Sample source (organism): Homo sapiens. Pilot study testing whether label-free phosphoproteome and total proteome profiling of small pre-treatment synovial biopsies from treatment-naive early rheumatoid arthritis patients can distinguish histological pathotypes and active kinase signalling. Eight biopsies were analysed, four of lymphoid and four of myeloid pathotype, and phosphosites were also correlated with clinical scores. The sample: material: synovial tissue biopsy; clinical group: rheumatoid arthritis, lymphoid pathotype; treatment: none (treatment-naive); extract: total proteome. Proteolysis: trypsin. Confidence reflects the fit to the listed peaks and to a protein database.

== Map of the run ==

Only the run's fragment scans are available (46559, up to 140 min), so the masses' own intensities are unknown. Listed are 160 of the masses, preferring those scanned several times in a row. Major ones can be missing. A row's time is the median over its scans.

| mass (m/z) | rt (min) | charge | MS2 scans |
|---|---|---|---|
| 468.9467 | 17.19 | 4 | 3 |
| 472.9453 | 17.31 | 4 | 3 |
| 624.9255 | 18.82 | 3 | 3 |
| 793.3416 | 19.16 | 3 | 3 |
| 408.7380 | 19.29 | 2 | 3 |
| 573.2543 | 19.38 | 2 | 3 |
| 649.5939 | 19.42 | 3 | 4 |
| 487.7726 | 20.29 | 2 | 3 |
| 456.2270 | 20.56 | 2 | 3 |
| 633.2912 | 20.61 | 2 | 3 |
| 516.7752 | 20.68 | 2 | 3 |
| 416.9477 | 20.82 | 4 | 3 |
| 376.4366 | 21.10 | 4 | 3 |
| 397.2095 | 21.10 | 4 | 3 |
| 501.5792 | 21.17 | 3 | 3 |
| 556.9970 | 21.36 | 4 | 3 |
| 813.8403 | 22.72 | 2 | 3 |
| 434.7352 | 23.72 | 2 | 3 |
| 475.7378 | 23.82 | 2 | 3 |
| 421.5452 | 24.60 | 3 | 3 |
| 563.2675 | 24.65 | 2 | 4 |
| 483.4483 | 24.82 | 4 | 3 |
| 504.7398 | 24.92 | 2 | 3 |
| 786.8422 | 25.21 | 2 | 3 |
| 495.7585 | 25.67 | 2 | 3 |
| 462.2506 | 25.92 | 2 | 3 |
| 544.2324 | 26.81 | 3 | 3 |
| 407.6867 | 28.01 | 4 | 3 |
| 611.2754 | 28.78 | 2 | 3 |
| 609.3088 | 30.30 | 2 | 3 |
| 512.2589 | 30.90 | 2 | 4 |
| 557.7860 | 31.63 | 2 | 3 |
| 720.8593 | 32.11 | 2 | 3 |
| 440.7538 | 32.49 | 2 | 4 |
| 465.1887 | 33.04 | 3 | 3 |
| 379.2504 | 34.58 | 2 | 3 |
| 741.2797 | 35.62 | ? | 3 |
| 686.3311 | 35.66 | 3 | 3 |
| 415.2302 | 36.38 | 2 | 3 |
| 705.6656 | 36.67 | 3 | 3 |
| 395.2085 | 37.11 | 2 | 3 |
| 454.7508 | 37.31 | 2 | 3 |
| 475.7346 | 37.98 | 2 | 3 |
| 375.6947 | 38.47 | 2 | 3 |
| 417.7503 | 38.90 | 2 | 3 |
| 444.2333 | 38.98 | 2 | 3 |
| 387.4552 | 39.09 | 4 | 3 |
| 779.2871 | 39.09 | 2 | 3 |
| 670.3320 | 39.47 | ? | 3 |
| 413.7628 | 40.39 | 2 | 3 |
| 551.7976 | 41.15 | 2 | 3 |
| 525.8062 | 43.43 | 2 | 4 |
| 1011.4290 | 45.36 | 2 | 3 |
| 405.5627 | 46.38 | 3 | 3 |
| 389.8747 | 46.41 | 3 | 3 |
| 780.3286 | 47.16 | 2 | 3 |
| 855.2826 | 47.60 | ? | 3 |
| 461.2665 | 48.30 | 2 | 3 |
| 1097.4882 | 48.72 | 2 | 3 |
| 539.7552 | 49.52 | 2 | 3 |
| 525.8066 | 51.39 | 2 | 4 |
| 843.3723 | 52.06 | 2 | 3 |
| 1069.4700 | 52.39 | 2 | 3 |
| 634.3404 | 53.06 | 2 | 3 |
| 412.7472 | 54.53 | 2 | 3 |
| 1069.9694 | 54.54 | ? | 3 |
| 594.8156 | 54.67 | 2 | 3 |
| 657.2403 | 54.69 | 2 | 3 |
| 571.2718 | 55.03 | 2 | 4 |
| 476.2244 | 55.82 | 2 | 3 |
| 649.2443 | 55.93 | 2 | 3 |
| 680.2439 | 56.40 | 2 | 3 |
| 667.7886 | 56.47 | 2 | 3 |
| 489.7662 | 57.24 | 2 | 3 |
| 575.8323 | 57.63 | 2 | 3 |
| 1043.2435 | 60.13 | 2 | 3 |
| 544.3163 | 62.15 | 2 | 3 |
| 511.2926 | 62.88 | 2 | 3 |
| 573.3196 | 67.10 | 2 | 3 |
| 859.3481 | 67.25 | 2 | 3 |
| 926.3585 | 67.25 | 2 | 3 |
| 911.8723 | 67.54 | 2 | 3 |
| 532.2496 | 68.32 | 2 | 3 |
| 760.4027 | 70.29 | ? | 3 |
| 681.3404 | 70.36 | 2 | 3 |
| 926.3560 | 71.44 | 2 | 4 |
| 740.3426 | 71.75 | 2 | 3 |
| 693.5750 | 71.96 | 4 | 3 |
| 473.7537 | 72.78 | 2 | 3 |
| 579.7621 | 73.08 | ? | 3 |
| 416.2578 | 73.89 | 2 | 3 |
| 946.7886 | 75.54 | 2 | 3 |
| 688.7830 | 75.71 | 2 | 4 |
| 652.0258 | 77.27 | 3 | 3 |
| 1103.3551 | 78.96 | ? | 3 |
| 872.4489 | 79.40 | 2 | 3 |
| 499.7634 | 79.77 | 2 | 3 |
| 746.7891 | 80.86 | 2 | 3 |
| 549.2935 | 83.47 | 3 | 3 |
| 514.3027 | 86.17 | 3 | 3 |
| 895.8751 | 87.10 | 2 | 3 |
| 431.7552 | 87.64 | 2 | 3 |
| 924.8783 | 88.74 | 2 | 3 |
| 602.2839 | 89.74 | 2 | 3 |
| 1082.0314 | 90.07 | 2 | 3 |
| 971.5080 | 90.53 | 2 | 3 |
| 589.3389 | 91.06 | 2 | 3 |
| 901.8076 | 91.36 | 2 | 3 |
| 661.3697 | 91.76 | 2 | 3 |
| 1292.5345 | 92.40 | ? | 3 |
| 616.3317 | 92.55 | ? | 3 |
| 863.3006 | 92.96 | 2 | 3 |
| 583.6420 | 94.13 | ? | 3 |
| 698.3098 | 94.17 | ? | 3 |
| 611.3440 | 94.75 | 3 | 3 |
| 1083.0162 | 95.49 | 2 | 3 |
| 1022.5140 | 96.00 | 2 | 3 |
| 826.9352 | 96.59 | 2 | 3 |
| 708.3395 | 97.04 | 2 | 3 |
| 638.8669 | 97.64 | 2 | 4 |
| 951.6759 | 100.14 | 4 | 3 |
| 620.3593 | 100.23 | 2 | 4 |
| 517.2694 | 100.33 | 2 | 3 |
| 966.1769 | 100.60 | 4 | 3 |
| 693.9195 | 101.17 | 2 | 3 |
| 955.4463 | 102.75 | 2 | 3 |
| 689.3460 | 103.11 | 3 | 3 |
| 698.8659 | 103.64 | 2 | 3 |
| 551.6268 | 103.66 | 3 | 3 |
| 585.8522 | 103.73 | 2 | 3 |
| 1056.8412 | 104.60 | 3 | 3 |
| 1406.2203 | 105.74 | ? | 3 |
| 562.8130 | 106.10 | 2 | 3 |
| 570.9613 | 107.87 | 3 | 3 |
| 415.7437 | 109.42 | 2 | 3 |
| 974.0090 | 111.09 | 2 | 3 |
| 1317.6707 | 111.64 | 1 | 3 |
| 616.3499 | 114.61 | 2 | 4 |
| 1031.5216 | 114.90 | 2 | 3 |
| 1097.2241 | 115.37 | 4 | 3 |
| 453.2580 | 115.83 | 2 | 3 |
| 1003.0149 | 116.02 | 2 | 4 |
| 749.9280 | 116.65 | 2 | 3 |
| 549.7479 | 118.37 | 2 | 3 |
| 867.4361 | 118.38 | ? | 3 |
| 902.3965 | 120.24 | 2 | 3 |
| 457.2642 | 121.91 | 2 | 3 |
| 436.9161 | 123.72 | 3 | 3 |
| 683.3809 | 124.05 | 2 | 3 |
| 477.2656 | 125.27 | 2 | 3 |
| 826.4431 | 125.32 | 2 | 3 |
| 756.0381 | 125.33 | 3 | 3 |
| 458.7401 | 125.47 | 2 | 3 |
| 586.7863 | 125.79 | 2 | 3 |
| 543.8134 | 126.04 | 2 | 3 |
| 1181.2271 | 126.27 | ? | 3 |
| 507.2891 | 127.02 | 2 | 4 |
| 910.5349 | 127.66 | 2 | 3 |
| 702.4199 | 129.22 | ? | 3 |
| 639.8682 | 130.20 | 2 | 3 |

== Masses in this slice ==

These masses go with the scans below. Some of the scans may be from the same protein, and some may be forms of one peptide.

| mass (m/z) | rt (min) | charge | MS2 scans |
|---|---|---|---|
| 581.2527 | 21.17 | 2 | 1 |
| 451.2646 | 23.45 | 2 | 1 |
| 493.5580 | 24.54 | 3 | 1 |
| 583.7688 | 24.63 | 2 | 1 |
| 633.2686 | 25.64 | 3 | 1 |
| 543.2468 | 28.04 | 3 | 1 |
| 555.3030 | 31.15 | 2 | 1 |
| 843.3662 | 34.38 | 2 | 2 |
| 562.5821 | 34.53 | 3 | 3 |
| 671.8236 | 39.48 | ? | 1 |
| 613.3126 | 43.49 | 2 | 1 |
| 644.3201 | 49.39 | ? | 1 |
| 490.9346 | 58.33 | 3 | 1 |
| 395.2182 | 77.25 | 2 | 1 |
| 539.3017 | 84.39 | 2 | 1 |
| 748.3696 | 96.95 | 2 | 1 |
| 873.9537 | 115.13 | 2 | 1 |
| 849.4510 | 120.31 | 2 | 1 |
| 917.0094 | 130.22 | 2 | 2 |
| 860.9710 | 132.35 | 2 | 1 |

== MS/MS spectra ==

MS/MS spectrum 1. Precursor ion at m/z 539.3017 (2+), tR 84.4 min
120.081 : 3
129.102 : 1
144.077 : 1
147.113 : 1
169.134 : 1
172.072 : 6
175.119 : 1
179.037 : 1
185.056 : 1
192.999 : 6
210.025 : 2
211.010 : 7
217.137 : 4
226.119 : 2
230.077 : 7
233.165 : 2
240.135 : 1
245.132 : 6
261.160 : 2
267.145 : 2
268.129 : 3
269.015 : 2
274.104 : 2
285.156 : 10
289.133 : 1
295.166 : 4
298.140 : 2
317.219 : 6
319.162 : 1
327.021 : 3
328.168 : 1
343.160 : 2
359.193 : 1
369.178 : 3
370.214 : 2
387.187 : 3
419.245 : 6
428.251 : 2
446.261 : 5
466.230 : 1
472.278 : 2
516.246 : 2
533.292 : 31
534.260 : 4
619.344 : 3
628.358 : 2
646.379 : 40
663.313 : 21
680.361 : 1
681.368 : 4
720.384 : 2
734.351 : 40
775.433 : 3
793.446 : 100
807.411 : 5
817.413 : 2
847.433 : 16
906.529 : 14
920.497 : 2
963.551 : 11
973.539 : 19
Peptide call: NGLFLSEGLK (secure, 99%)
Ions assigned: imm F at 120.081, y1-H2O at 129.102, a2 at 144.077, y1 at 147.113, b2 at 172.072, int. LF-CO at 233.165, int. LF at 261.160, b3-NH3 at 268.129, int. SEG at 274.104, b3 at 285.156, y3 at 317.219, int. LSEG at 387.187, y4-H2O at 428.251, y4 at 446.261, y5 at 533.292, y6 at 646.379, y7-H2O at 775.433, y7 at 793.446, y8 at 906.529, y9 at 963.551

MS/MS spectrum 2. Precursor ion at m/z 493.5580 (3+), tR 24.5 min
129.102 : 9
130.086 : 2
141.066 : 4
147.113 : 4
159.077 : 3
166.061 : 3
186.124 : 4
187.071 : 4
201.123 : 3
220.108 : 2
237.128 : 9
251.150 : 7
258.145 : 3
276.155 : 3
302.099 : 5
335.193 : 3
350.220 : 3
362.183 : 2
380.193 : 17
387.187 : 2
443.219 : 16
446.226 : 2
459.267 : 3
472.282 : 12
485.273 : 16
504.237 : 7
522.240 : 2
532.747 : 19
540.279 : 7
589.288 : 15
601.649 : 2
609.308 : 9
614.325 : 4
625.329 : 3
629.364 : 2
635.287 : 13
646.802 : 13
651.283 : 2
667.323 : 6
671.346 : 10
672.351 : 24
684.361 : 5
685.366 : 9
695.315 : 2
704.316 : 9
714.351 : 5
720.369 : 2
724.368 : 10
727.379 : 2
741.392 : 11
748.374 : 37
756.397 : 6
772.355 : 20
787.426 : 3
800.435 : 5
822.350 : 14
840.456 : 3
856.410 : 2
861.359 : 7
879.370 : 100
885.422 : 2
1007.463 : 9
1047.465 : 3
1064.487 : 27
Peptide call: unknown

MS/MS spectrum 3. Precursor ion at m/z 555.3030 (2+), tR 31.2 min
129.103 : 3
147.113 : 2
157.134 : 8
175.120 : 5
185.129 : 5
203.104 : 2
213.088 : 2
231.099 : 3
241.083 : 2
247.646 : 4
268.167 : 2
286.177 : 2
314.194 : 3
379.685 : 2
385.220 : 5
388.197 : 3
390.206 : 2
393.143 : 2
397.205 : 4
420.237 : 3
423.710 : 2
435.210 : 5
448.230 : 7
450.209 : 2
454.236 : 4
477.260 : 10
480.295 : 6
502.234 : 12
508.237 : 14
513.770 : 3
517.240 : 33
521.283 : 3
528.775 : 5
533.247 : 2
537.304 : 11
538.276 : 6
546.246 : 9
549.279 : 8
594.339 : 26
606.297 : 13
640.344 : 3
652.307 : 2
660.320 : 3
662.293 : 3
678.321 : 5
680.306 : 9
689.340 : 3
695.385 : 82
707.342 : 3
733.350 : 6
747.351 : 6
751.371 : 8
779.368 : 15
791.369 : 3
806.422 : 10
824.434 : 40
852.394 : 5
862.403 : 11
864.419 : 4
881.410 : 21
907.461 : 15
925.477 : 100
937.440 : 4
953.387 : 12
Peptide call: ALTQ[Deamidated]TGGPHVK (secure, 99%)
Ions assigned: y1-H2O at 129.103, y1 at 147.113, a2 at 157.134, b2 at 185.129, int. TQ[Deamidated]-CO at 203.104, int. TQ[Deamidated]-H2O at 213.088, int. TQ[Deamidated] at 231.099, b3-H2O at 268.167, b3 at 286.177, b4-H2O at 397.205, b9-H2O²⁺ at 423.710, y9-H2O²⁺ at 454.236, y4 at 480.295, y6 at 594.339, y7 at 695.385, y8-H2O at 806.422, y8 at 824.434, b9 at 864.419, y9-H2O at 907.461, y9 at 925.477

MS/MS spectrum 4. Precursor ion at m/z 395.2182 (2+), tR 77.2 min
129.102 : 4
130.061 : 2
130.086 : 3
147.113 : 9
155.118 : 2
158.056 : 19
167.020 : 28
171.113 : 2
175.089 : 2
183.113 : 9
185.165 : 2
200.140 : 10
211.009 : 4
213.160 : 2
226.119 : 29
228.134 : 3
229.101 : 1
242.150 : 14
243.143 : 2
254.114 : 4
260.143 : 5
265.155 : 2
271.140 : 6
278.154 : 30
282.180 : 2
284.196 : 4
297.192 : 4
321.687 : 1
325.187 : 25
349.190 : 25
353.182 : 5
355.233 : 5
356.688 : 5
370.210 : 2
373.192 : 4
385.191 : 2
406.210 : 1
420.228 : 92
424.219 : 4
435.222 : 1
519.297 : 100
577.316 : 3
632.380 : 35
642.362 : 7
Peptide call: [Carbamyl]-NIVAAMK (probable, 85%); else another sequence or form (outside chance, 15%)
Ions assigned: y1-H2O at 129.102, a1 at 130.061, y1-NH3 at 130.086, y1 at 147.113, b1 at 158.056, int. VA at 171.113, int. IV-CO at 185.165, int. IV at 213.160, int. VAA at 242.150, a2 at 243.143, b2-NH3 at 254.114, y2-H2O at 260.143, b2 at 271.140, y2 at 278.154, int. IVA at 284.196, y3 at 349.190, b3-NH3 at 353.182, int. IVAA at 355.233, b3 at 370.210, int. VAAM at 373.192, y4 at 420.228, b4-NH3 at 424.219, y5 at 519.297, y6 at 632.380

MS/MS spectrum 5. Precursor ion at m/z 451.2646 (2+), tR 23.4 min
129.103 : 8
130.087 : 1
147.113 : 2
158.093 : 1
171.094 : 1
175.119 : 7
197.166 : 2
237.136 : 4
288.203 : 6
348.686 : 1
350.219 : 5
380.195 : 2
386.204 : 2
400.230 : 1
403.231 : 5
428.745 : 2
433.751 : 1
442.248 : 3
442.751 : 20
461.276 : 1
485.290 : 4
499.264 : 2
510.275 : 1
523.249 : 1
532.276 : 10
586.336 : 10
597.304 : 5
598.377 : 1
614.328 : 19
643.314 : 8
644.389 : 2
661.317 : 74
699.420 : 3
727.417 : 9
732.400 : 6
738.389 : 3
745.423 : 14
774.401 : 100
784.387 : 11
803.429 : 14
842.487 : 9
Peptide call: RKEAELR (uncertain, 40%); else EKRAELR (outside chance, 15%); else another sequence or form (uncertain, 45%)
Ions assigned, taking the likeliest candidate: y1-NH3 at 158.093, y1 at 175.119, y2 at 288.203, precursor-NH3²⁺ at 442.751, b4 at 485.290, a5 at 586.336, b5-NH3 at 597.304, b5 at 614.328, a6 at 699.420, b6 at 727.417, y6 at 745.423

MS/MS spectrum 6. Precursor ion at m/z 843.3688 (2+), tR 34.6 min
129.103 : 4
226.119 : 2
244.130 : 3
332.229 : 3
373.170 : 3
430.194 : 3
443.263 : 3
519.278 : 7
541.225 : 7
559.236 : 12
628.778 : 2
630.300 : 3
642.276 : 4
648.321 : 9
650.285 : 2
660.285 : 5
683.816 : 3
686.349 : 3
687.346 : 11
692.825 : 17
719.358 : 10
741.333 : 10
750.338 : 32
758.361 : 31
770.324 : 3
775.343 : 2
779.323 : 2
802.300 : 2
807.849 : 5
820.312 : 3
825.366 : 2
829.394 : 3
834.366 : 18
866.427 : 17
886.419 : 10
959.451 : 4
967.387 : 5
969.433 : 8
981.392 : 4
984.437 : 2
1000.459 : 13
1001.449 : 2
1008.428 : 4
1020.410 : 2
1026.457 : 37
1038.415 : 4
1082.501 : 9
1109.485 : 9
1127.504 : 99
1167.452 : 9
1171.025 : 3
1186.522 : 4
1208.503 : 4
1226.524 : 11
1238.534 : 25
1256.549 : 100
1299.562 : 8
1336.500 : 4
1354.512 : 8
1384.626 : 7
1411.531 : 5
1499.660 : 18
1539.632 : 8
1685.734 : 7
Peptide call: unidentified

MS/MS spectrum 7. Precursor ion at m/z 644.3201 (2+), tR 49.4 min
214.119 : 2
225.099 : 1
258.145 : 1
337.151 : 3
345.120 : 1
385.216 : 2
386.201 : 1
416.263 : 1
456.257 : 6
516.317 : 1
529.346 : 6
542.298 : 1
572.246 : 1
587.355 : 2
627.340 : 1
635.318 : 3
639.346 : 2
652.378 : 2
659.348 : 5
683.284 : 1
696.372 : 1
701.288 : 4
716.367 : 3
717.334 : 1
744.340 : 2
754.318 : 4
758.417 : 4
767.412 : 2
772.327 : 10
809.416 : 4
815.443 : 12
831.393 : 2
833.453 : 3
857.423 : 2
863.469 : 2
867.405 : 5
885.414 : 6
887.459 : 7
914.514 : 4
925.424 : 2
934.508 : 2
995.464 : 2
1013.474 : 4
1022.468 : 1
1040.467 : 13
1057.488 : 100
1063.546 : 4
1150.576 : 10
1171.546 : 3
Peptide call: HSEAFEALQQK (secure, 99%)
Ions assigned: b2 at 225.099, y2-NH3 at 258.145, y3-NH3 at 386.201, y4 at 516.317, b5 at 572.246, y5 at 587.355, precursor-H2O²⁺ at 635.318, b6-H2O at 683.284, b6 at 701.288, b7-H2O at 754.318, b7 at 772.327, a8 at 857.423, y7 at 863.469, b8-H2O at 867.405, b8 at 885.414, y8 at 934.508, b9-H2O at 995.464, b9 at 1013.474, y9 at 1063.546, y10 at 1150.576

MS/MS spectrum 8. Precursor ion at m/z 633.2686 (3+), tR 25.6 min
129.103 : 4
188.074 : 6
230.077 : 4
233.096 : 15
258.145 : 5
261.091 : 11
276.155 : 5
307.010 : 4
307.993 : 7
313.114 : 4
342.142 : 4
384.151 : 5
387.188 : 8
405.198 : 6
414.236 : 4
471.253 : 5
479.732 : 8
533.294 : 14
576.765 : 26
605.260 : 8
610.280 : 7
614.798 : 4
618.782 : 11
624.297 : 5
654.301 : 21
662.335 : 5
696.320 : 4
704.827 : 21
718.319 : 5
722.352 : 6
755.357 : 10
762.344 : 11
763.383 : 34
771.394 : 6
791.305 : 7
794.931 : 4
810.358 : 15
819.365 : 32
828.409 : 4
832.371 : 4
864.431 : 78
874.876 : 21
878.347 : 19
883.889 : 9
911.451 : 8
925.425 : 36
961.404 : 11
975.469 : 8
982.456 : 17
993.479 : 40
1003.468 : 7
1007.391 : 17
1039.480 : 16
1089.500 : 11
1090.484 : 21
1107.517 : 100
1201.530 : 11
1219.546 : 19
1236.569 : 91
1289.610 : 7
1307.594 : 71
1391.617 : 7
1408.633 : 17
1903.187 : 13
Peptide call: MQ[Deamidated]NDTAENETTEKEEK (secure, 98%)
Ions assigned: y1-H2O at 129.103, int. ND at 230.077, a2 at 233.096, y2-H2O at 258.145, b2 at 261.091, y2 at 276.155, y3-H2O at 387.188, y3 at 405.198, y4 at 533.294, y10²⁺ at 618.782, y11²⁺ at 654.301, y5 at 662.335, y12-NH3²⁺ at 696.320, y12²⁺ at 704.827, y13²⁺ at 762.344, y6 at 763.383, y14-H2O²⁺ at 810.358, y14²⁺ at 819.365, y7 at 864.431, y15-H2O²⁺ at 874.876, y15²⁺ at 883.889, y8-H2O at 975.469, y8 at 993.479, y9-H2O at 1089.500, y9-NH3 at 1090.484, y9 at 1107.517, y10-NH3 at 1219.546, y10 at 1236.569, y11 at 1307.594, y12-NH3 at 1391.617, y12 at 1408.633

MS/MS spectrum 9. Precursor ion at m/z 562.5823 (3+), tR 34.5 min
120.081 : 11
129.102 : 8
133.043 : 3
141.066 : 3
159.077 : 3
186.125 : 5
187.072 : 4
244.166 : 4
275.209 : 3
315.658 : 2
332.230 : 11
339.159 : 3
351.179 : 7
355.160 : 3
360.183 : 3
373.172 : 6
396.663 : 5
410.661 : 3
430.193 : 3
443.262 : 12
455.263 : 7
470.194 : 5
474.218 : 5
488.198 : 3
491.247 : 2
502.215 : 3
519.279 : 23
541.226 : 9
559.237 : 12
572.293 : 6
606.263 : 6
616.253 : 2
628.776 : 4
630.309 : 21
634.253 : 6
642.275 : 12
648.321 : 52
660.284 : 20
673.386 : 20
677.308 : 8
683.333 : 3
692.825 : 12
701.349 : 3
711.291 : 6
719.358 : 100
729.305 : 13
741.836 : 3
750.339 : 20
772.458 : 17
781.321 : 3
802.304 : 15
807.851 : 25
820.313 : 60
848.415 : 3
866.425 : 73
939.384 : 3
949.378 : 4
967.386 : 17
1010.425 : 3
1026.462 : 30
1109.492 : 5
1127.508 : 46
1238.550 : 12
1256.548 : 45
Peptide call: no peptide assigned

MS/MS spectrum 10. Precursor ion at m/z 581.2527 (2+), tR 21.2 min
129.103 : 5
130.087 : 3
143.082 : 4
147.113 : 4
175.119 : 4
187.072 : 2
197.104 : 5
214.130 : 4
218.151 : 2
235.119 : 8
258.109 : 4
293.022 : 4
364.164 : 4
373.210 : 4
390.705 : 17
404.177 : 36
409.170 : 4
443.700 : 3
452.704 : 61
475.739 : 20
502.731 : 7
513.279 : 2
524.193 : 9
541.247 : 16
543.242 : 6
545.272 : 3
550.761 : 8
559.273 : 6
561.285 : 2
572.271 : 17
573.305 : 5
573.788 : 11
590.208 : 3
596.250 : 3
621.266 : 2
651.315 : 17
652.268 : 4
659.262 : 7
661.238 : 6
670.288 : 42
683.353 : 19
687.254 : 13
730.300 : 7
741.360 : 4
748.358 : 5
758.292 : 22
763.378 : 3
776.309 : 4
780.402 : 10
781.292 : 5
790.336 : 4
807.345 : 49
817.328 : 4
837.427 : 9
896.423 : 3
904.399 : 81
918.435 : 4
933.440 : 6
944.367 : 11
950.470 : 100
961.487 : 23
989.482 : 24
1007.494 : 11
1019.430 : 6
Peptide call: AADPHEC[Carbamidomethyl]YAK (secure, 99%)
Ions assigned: y1-H2O at 129.103, y1-NH3 at 130.087, b2 at 143.082, y1 at 147.113, int. AD at 187.072, y2 at 218.151, int. PH at 235.119, b3 at 258.109, int. PHE at 364.164, y6²⁺ at 404.177, y7-H2O²⁺ at 443.700, y7²⁺ at 452.704, int. PHEC[Carbamidomethyl] at 524.193, y4 at 541.247, int. HEC[Carbamidomethyl]Y at 590.208, b6 at 621.266, y5 at 670.288, int. PHEC[Carbamidomethyl]Y at 687.254, int. PHEC[Carbamidomethyl]YA at 758.292, b7 at 781.292, y6 at 807.345, y7 at 904.399, b8 at 944.367, y8 at 1019.430

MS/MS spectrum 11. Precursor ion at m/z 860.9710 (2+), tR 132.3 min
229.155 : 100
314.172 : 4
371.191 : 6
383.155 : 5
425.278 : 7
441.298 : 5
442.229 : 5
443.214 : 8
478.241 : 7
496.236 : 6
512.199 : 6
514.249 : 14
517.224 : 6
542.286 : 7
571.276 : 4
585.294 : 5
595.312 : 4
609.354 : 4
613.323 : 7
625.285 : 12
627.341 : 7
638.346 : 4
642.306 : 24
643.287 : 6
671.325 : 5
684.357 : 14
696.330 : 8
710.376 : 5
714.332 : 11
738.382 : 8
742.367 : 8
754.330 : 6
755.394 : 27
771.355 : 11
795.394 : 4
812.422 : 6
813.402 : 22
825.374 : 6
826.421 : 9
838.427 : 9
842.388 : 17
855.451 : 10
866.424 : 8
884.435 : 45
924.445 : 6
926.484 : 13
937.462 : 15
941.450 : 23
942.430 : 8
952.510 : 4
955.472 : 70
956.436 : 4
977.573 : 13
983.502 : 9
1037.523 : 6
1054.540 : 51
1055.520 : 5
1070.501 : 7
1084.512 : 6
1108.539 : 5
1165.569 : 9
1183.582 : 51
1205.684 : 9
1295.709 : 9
Peptide call: LQEAAELEAVELPVPI (secure, 99%)
Ions assigned: y2 at 229.155, int. AEL at 314.172, b3 at 371.191, y4 at 425.278, b4 at 442.229, int. AELE at 443.214, b5-NH3 at 496.236, b6-NH3 at 625.285, b6 at 642.306, b7 at 755.394, b8-H2O at 866.424, b8 at 884.435, b9-H2O at 937.462, b9 at 955.472, b10-NH3 at 1037.523, b10 at 1054.540, b11-H2O at 1165.569, b11 at 1183.582

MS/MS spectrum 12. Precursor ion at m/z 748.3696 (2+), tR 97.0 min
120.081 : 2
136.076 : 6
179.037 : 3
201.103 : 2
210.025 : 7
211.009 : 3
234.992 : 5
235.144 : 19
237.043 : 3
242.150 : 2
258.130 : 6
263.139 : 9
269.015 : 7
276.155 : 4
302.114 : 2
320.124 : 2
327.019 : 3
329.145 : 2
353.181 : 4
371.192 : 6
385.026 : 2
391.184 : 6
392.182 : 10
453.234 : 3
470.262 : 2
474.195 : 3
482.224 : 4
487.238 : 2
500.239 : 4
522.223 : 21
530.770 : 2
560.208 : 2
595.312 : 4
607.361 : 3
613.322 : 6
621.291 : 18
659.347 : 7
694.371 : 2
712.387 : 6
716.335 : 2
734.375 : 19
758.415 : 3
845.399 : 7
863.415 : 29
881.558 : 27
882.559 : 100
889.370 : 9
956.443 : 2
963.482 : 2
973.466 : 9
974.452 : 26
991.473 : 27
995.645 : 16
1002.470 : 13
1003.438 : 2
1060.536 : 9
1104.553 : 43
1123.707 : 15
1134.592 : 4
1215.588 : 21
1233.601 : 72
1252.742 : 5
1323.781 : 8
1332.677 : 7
Peptide call: YVELQELVMDEK (secure, 99%)
Ions assigned: imm Y at 136.076, a2 at 235.144, int. LQ at 242.150, b2 at 263.139, y2 at 276.155, int. ELQ-H2O at 353.181, int. ELQ at 371.192, y3 at 391.184, b3 at 392.182, int. VELQ at 470.262, y8-H2O²⁺ at 487.238, int. ELQE at 500.239, y4 at 522.223, y5 at 621.291, y6 at 734.375, y7-H2O at 845.399, y7 at 863.415, y8-H2O at 973.466, y8-NH3 at 974.452, y8 at 991.473, y9 at 1104.553, y10-H2O at 1215.588, y10 at 1233.601, y11 at 1332.677

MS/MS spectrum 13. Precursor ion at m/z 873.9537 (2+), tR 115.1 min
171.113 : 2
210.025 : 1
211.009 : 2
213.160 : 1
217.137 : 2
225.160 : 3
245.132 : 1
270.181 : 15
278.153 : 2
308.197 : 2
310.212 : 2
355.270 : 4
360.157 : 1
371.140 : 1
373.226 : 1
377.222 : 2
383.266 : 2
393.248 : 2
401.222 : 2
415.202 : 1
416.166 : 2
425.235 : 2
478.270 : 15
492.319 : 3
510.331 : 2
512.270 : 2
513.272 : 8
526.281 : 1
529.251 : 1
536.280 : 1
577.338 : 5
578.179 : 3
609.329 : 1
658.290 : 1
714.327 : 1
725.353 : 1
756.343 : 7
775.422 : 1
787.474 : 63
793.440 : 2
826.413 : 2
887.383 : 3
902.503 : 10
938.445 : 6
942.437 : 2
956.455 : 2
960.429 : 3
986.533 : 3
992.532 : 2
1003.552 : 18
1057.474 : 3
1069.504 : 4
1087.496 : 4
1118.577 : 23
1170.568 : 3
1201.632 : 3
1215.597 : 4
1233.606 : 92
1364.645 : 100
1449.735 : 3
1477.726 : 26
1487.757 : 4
Peptide call: IGVLMDDTDPLVTVMK (secure, 99%)
Ions assigned: b2 at 171.113, int. VL at 213.160, int. LM-CO at 217.137, int. LM at 245.132, b3 at 270.181, y2 at 278.153, int. PLV at 310.212, a4 at 355.270, int. LMD at 360.157, y3 at 377.222, b4 at 383.266, int. GVLM at 401.222, y4 at 478.270, int. PLVTV at 510.331, y5 at 577.338, y7 at 787.474, y8 at 902.503, b9 at 960.429, y9 at 1003.552, y10 at 1118.577, b11 at 1170.568, y11-H2O at 1215.597, y11 at 1233.606, y12 at 1364.645, y13 at 1477.726

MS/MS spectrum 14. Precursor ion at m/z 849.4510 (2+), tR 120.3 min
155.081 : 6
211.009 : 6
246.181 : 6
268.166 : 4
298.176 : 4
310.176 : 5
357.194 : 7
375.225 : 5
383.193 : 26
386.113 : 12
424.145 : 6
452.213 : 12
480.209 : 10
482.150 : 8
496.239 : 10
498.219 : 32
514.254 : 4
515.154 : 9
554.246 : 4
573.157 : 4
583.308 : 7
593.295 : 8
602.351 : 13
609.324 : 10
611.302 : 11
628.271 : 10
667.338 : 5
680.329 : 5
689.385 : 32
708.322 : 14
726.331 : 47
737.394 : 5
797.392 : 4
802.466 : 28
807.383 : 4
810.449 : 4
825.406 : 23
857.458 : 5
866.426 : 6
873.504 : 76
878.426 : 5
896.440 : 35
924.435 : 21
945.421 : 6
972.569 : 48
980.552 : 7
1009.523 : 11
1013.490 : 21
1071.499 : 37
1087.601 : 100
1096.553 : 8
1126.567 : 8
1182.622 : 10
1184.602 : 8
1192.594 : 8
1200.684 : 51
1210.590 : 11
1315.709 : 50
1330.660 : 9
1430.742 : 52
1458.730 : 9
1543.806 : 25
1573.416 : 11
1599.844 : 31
Peptide call: PGLDDLDVALSNLEVK (secure, 99%)
Ions assigned: b2 at 155.081, y2 at 246.181, b3 at 268.166, y3 at 375.225, b4 at 383.193, b5-H2O at 480.209, b5 at 498.219, a6 at 583.308, b6-H2O at 593.295, y5 at 602.351, b6 at 611.302, y6 at 689.385, b7-H2O at 708.322, b7 at 726.331, y7 at 802.466, b8-H2O at 807.383, b8 at 825.406, y8 at 873.504, b9-H2O at 878.426, b9 at 896.440, y9 at 972.569, b10 at 1009.523, y10 at 1087.601, b11 at 1096.553, b12-H2O at 1192.594, y11 at 1200.684, b12 at 1210.590, y12 at 1315.709, y13 at 1430.742, y14 at 1543.806

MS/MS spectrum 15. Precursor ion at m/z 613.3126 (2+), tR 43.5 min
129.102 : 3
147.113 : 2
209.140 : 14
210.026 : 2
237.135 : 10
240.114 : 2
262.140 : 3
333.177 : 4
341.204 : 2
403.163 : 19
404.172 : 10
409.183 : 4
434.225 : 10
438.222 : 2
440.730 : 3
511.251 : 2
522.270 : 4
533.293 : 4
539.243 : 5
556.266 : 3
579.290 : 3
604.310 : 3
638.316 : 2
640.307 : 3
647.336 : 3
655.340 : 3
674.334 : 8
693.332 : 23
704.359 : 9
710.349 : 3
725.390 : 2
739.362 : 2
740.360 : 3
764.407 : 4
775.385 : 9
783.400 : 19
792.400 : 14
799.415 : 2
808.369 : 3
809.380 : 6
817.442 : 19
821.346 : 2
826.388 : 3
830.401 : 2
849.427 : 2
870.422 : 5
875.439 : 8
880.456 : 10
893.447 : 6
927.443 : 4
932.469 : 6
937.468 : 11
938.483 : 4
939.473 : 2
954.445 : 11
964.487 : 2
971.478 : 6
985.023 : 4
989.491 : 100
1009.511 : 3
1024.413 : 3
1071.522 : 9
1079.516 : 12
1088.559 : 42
Peptide call: HVGDLGNVTADK (secure, 99%)
Ions assigned: y1-H2O at 129.102, y1 at 147.113, a2 at 209.140, b2 at 237.135, y2 at 262.140, y3 at 333.177, b4 at 409.183, y4 at 434.225, b9-H2O²⁺ at 438.222, b5 at 522.270, y5 at 533.293, b6 at 579.290, precursor-H2O²⁺ at 604.310, y6 at 647.336, b7 at 693.332, y7 at 704.359, a8 at 764.407, b8 at 792.400, y8 at 817.442, b9-H2O at 875.439, b9 at 893.447, y9 at 932.469, b10 at 964.487, y10-H2O at 971.478, y10 at 989.491, b11 at 1079.516, y11 at 1088.559

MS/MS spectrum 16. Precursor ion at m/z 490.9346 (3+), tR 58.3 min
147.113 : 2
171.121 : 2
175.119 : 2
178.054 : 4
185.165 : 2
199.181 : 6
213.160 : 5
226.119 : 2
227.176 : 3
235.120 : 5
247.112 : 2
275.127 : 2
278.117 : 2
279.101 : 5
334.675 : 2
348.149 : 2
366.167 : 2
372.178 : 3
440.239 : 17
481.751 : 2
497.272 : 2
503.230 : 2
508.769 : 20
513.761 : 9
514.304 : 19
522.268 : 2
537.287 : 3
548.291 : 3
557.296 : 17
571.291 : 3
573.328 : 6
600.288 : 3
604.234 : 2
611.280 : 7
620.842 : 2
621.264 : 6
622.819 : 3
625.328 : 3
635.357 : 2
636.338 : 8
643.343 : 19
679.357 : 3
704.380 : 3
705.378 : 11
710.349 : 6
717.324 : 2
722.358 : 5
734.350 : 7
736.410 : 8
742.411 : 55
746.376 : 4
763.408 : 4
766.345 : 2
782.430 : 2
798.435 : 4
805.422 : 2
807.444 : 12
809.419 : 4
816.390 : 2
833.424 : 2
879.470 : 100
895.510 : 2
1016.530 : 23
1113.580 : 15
Peptide call: ILMPHHVEPLER (secure, 99%)
Ions assigned: y1 at 175.119, a2 at 199.181, b2 at 227.176, int. PH at 235.120, int. HH at 275.127, int. PHH at 372.178, y7²⁺ at 440.239, y4-NH3 at 497.272, y8²⁺ at 508.769, y4 at 514.304, y9-H2O²⁺ at 548.291, y9²⁺ at 557.296, int. PHHVE at 600.288, y10²⁺ at 622.819, y5-H2O at 625.328, y5 at 643.343, y11²⁺ at 679.357, y6 at 742.411, y7 at 879.470, y8 at 1016.530, y9 at 1113.580

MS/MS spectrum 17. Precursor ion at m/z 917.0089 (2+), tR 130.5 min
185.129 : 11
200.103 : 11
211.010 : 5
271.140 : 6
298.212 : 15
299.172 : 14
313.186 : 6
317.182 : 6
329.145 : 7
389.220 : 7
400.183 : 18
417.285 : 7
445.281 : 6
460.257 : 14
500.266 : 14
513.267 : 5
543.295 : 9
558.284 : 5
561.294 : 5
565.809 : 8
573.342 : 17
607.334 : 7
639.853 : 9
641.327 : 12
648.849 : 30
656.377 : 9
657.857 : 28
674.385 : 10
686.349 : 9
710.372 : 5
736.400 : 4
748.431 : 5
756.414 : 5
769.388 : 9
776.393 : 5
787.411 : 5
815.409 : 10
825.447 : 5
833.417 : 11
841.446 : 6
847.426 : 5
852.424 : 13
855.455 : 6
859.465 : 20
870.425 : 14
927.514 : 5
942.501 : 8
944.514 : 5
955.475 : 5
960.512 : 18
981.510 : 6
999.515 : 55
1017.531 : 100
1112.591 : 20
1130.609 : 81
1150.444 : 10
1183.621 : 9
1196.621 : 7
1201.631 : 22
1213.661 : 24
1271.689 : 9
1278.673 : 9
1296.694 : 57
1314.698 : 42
Peptide call: IAIFGATGQTGLTTLAQAV (secure, 99%)
Ions assigned: b2 at 185.129, int. AQ at 200.103, int. AQA at 271.140, b3 at 298.212, y3-H2O at 299.172, int. LAQ at 313.186, y3 at 317.182, int. AIFG at 389.220, a4 at 417.285, b4 at 445.281, b6 at 573.342, b7-H2O at 656.377, b7 at 674.385, b9-H2O at 841.446, b9 at 859.465, b10-H2O at 942.501, b10 at 960.512, b11-H2O at 999.515, b11 at 1017.531, b12-H2O at 1112.591, b12 at 1130.609, b13-H2O at 1213.661, b14-H2O at 1314.698

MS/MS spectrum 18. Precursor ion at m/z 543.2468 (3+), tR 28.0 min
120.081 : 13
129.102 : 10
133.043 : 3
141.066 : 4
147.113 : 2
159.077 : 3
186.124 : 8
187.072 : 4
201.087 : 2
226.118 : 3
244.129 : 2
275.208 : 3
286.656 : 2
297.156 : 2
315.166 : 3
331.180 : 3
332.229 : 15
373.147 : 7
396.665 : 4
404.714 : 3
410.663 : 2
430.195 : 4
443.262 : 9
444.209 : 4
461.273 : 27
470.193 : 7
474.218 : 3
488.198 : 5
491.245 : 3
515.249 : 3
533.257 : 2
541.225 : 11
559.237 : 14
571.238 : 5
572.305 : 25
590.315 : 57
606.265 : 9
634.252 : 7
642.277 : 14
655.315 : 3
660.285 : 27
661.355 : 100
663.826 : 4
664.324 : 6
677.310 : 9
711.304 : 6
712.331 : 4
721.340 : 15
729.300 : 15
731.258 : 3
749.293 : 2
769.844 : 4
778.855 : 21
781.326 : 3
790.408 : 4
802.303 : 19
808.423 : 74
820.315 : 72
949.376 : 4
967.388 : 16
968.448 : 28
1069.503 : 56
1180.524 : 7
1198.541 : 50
Peptide call: ADDKETC[Carbamidomethyl]FAEEGKK (secure, 99%)
Ions assigned: imm F at 120.081, y1-H2O at 129.102, imm C(cam) at 133.043, y1 at 147.113, a2 at 159.077, int. GK at 186.124, b2 at 187.072, int. AE at 201.087, int. DK at 244.129, y2 at 275.208, y5-H2O²⁺ at 286.656, int. EGK-H2O at 297.156, int. EGK at 315.166, y6²⁺ at 331.180, y3 at 332.229, y7²⁺ at 404.714, b7²⁺ at 410.663, b4 at 430.195, y4-H2O at 443.262, int. EEGK at 444.209, y4 at 461.273, int. DKET at 474.218, int. DDKE at 488.198, b5-H2O at 541.225, b5 at 559.237, y5-H2O at 572.305, y5 at 590.315, b6-H2O at 642.277, y11-NH3²⁺ at 655.315, b6 at 660.285, y6 at 661.355, y11²⁺ at 663.826, y11²⁺+i at 664.324, y12-H2O²⁺ at 712.331, y12²⁺ at 721.340, y13-H2O²⁺ at 769.844, y13²⁺ at 778.855, y7-H2O at 790.408, b7-H2O at 802.303, y7 at 808.423, b7 at 820.315, b8-H2O at 949.376, b8 at 967.388, y8 at 968.448, y9 at 1069.503, y10-H2O at 1180.524, y10 at 1198.541

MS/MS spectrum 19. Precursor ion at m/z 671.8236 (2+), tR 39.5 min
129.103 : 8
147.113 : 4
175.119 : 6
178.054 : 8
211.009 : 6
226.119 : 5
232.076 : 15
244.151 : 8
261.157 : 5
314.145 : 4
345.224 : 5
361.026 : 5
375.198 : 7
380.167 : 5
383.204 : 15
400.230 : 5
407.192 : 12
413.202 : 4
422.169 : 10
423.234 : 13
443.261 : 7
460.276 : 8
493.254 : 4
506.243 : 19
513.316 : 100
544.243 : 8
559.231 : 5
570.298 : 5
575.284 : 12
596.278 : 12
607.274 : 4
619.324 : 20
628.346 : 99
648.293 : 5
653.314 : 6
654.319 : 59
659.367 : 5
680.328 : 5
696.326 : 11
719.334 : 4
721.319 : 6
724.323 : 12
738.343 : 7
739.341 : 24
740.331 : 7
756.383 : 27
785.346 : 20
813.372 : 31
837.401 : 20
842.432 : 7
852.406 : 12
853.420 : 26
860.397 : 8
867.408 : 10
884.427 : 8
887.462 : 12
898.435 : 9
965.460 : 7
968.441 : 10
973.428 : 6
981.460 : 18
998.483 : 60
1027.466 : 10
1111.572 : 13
Peptide call: AC[Carbamidomethyl]INQHLMNNK (secure, 99%)
Ions assigned: y1-H2O at 129.103, y1 at 147.113, b2 at 232.076, y2 at 261.157, y3 at 375.198, int. NQH at 380.167, int. INQH at 493.254, y4 at 506.243, y5 at 619.324, a6 at 696.326, b6 at 724.323, y6 at 756.383, b7 at 837.401, y7-NH3 at 867.408, y7 at 884.427, b8 at 968.441, y8-NH3 at 981.460, y8 at 998.483, y9 at 1111.572

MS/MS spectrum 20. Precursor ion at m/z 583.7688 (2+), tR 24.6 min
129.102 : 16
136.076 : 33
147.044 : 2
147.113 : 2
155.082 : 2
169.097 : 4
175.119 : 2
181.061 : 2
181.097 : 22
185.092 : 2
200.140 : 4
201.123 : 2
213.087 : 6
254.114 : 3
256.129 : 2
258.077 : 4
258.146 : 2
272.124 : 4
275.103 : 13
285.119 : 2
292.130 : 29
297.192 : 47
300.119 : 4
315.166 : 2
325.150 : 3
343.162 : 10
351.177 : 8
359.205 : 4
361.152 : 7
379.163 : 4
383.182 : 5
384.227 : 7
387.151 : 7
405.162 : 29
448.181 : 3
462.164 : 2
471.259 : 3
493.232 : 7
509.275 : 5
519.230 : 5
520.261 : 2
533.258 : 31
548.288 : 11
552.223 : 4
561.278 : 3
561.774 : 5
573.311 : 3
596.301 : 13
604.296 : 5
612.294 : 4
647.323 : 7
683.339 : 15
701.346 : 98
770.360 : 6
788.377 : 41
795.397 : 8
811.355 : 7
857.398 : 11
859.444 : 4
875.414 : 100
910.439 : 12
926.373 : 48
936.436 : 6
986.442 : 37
Peptide call: YQSSPAKPDSS (secure, 99%)
Ions assigned: imm Y at 136.076, int. PA at 169.097, int. SP at 185.092, int. AK at 200.140, int. PD at 213.087, int. SSP-H2O at 254.114, int. SPA at 256.129, int. SSP at 272.124, b2-NH3 at 275.103, b2 at 292.130, int. PAK at 297.192, int. PDS at 300.119, int. SSPA at 343.162, y7²⁺ at 351.177, b3-H2O at 361.152, b3 at 379.163, int. SPAK at 384.227, y4-H2O at 387.151, y4 at 405.162, b4-H2O at 448.181, y10-H2O²⁺ at 493.232, int. PAKPD at 509.275, y5 at 533.258, int. PAKPDS at 596.301, y6 at 604.296, y7-H2O at 683.339, y7 at 701.346, y8 at 788.377, y9-H2O at 857.398, y9 at 875.414, y10-NH3 at 986.442

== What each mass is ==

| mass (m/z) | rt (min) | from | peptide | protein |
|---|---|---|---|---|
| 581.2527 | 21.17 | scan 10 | AADPHEC[Carbamidomethyl]YAK | ALB |
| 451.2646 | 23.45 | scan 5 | RKEAELR (only a guess) | - |
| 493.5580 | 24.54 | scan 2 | unknown | - |
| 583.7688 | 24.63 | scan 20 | YQSSPAKPDSS | SLC4A1 |
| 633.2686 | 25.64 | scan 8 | MQ[Deamidated]NDTAENETTEKEEK | CALD1 |
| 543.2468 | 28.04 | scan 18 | ADDKETC[Carbamidomethyl]FAEEGKK | ALB |
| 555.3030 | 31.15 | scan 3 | ALTQ[Deamidated]TGGPHVK | FLNA |
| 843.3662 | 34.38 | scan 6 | unknown | - |
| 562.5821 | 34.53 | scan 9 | unknown | - |
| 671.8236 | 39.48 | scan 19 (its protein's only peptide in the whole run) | AC[Carbamidomethyl]INQHLMNNK | RNF123 (rests on one peptide) |
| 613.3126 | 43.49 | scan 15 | HVGDLGNVTADK | SOD1 |
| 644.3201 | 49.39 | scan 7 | HSEAFEALQQK | CKAP4 |
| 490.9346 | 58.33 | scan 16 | ILMPHHVEPLER | SERPINH1 |
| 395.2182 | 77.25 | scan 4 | [Carbamyl]-NIVAAMK | BLVRB |
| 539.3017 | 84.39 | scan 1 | NGLFLSEGLK | SERPINA1 |
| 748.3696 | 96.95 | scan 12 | YVELQELVMDEK | SLC4A1 |
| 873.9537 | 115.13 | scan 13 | IGVLMDDTDPLVTVMK | PSMC1 |
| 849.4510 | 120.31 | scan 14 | PGLDDLDVALSNLEVK | FERMT3 |
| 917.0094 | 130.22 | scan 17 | IAIFGATGQTGLTTLAQAV | BLVRB |
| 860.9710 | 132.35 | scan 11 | LQEAAELEAVELPVPI | SLC4A1 |

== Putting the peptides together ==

- Scans 4 and 17: 2 peptides of Flavin reductase (NADPH) (BLVRB, P30043). These scans cover residues 6-24 and 93-99 of its 206 residues.
- Scans 10 and 18: 2 peptides of Albumin (ALB, P02768). These scans cover residues 387-396 and 585-598 of its 609 residues.
- Scans 11, 12 and 20: 3 peptides of Band 3 anion transport protein (SLC4A1, P02730). These scans cover residues 58-69, 247-262 and 347-357 of its 911 residues.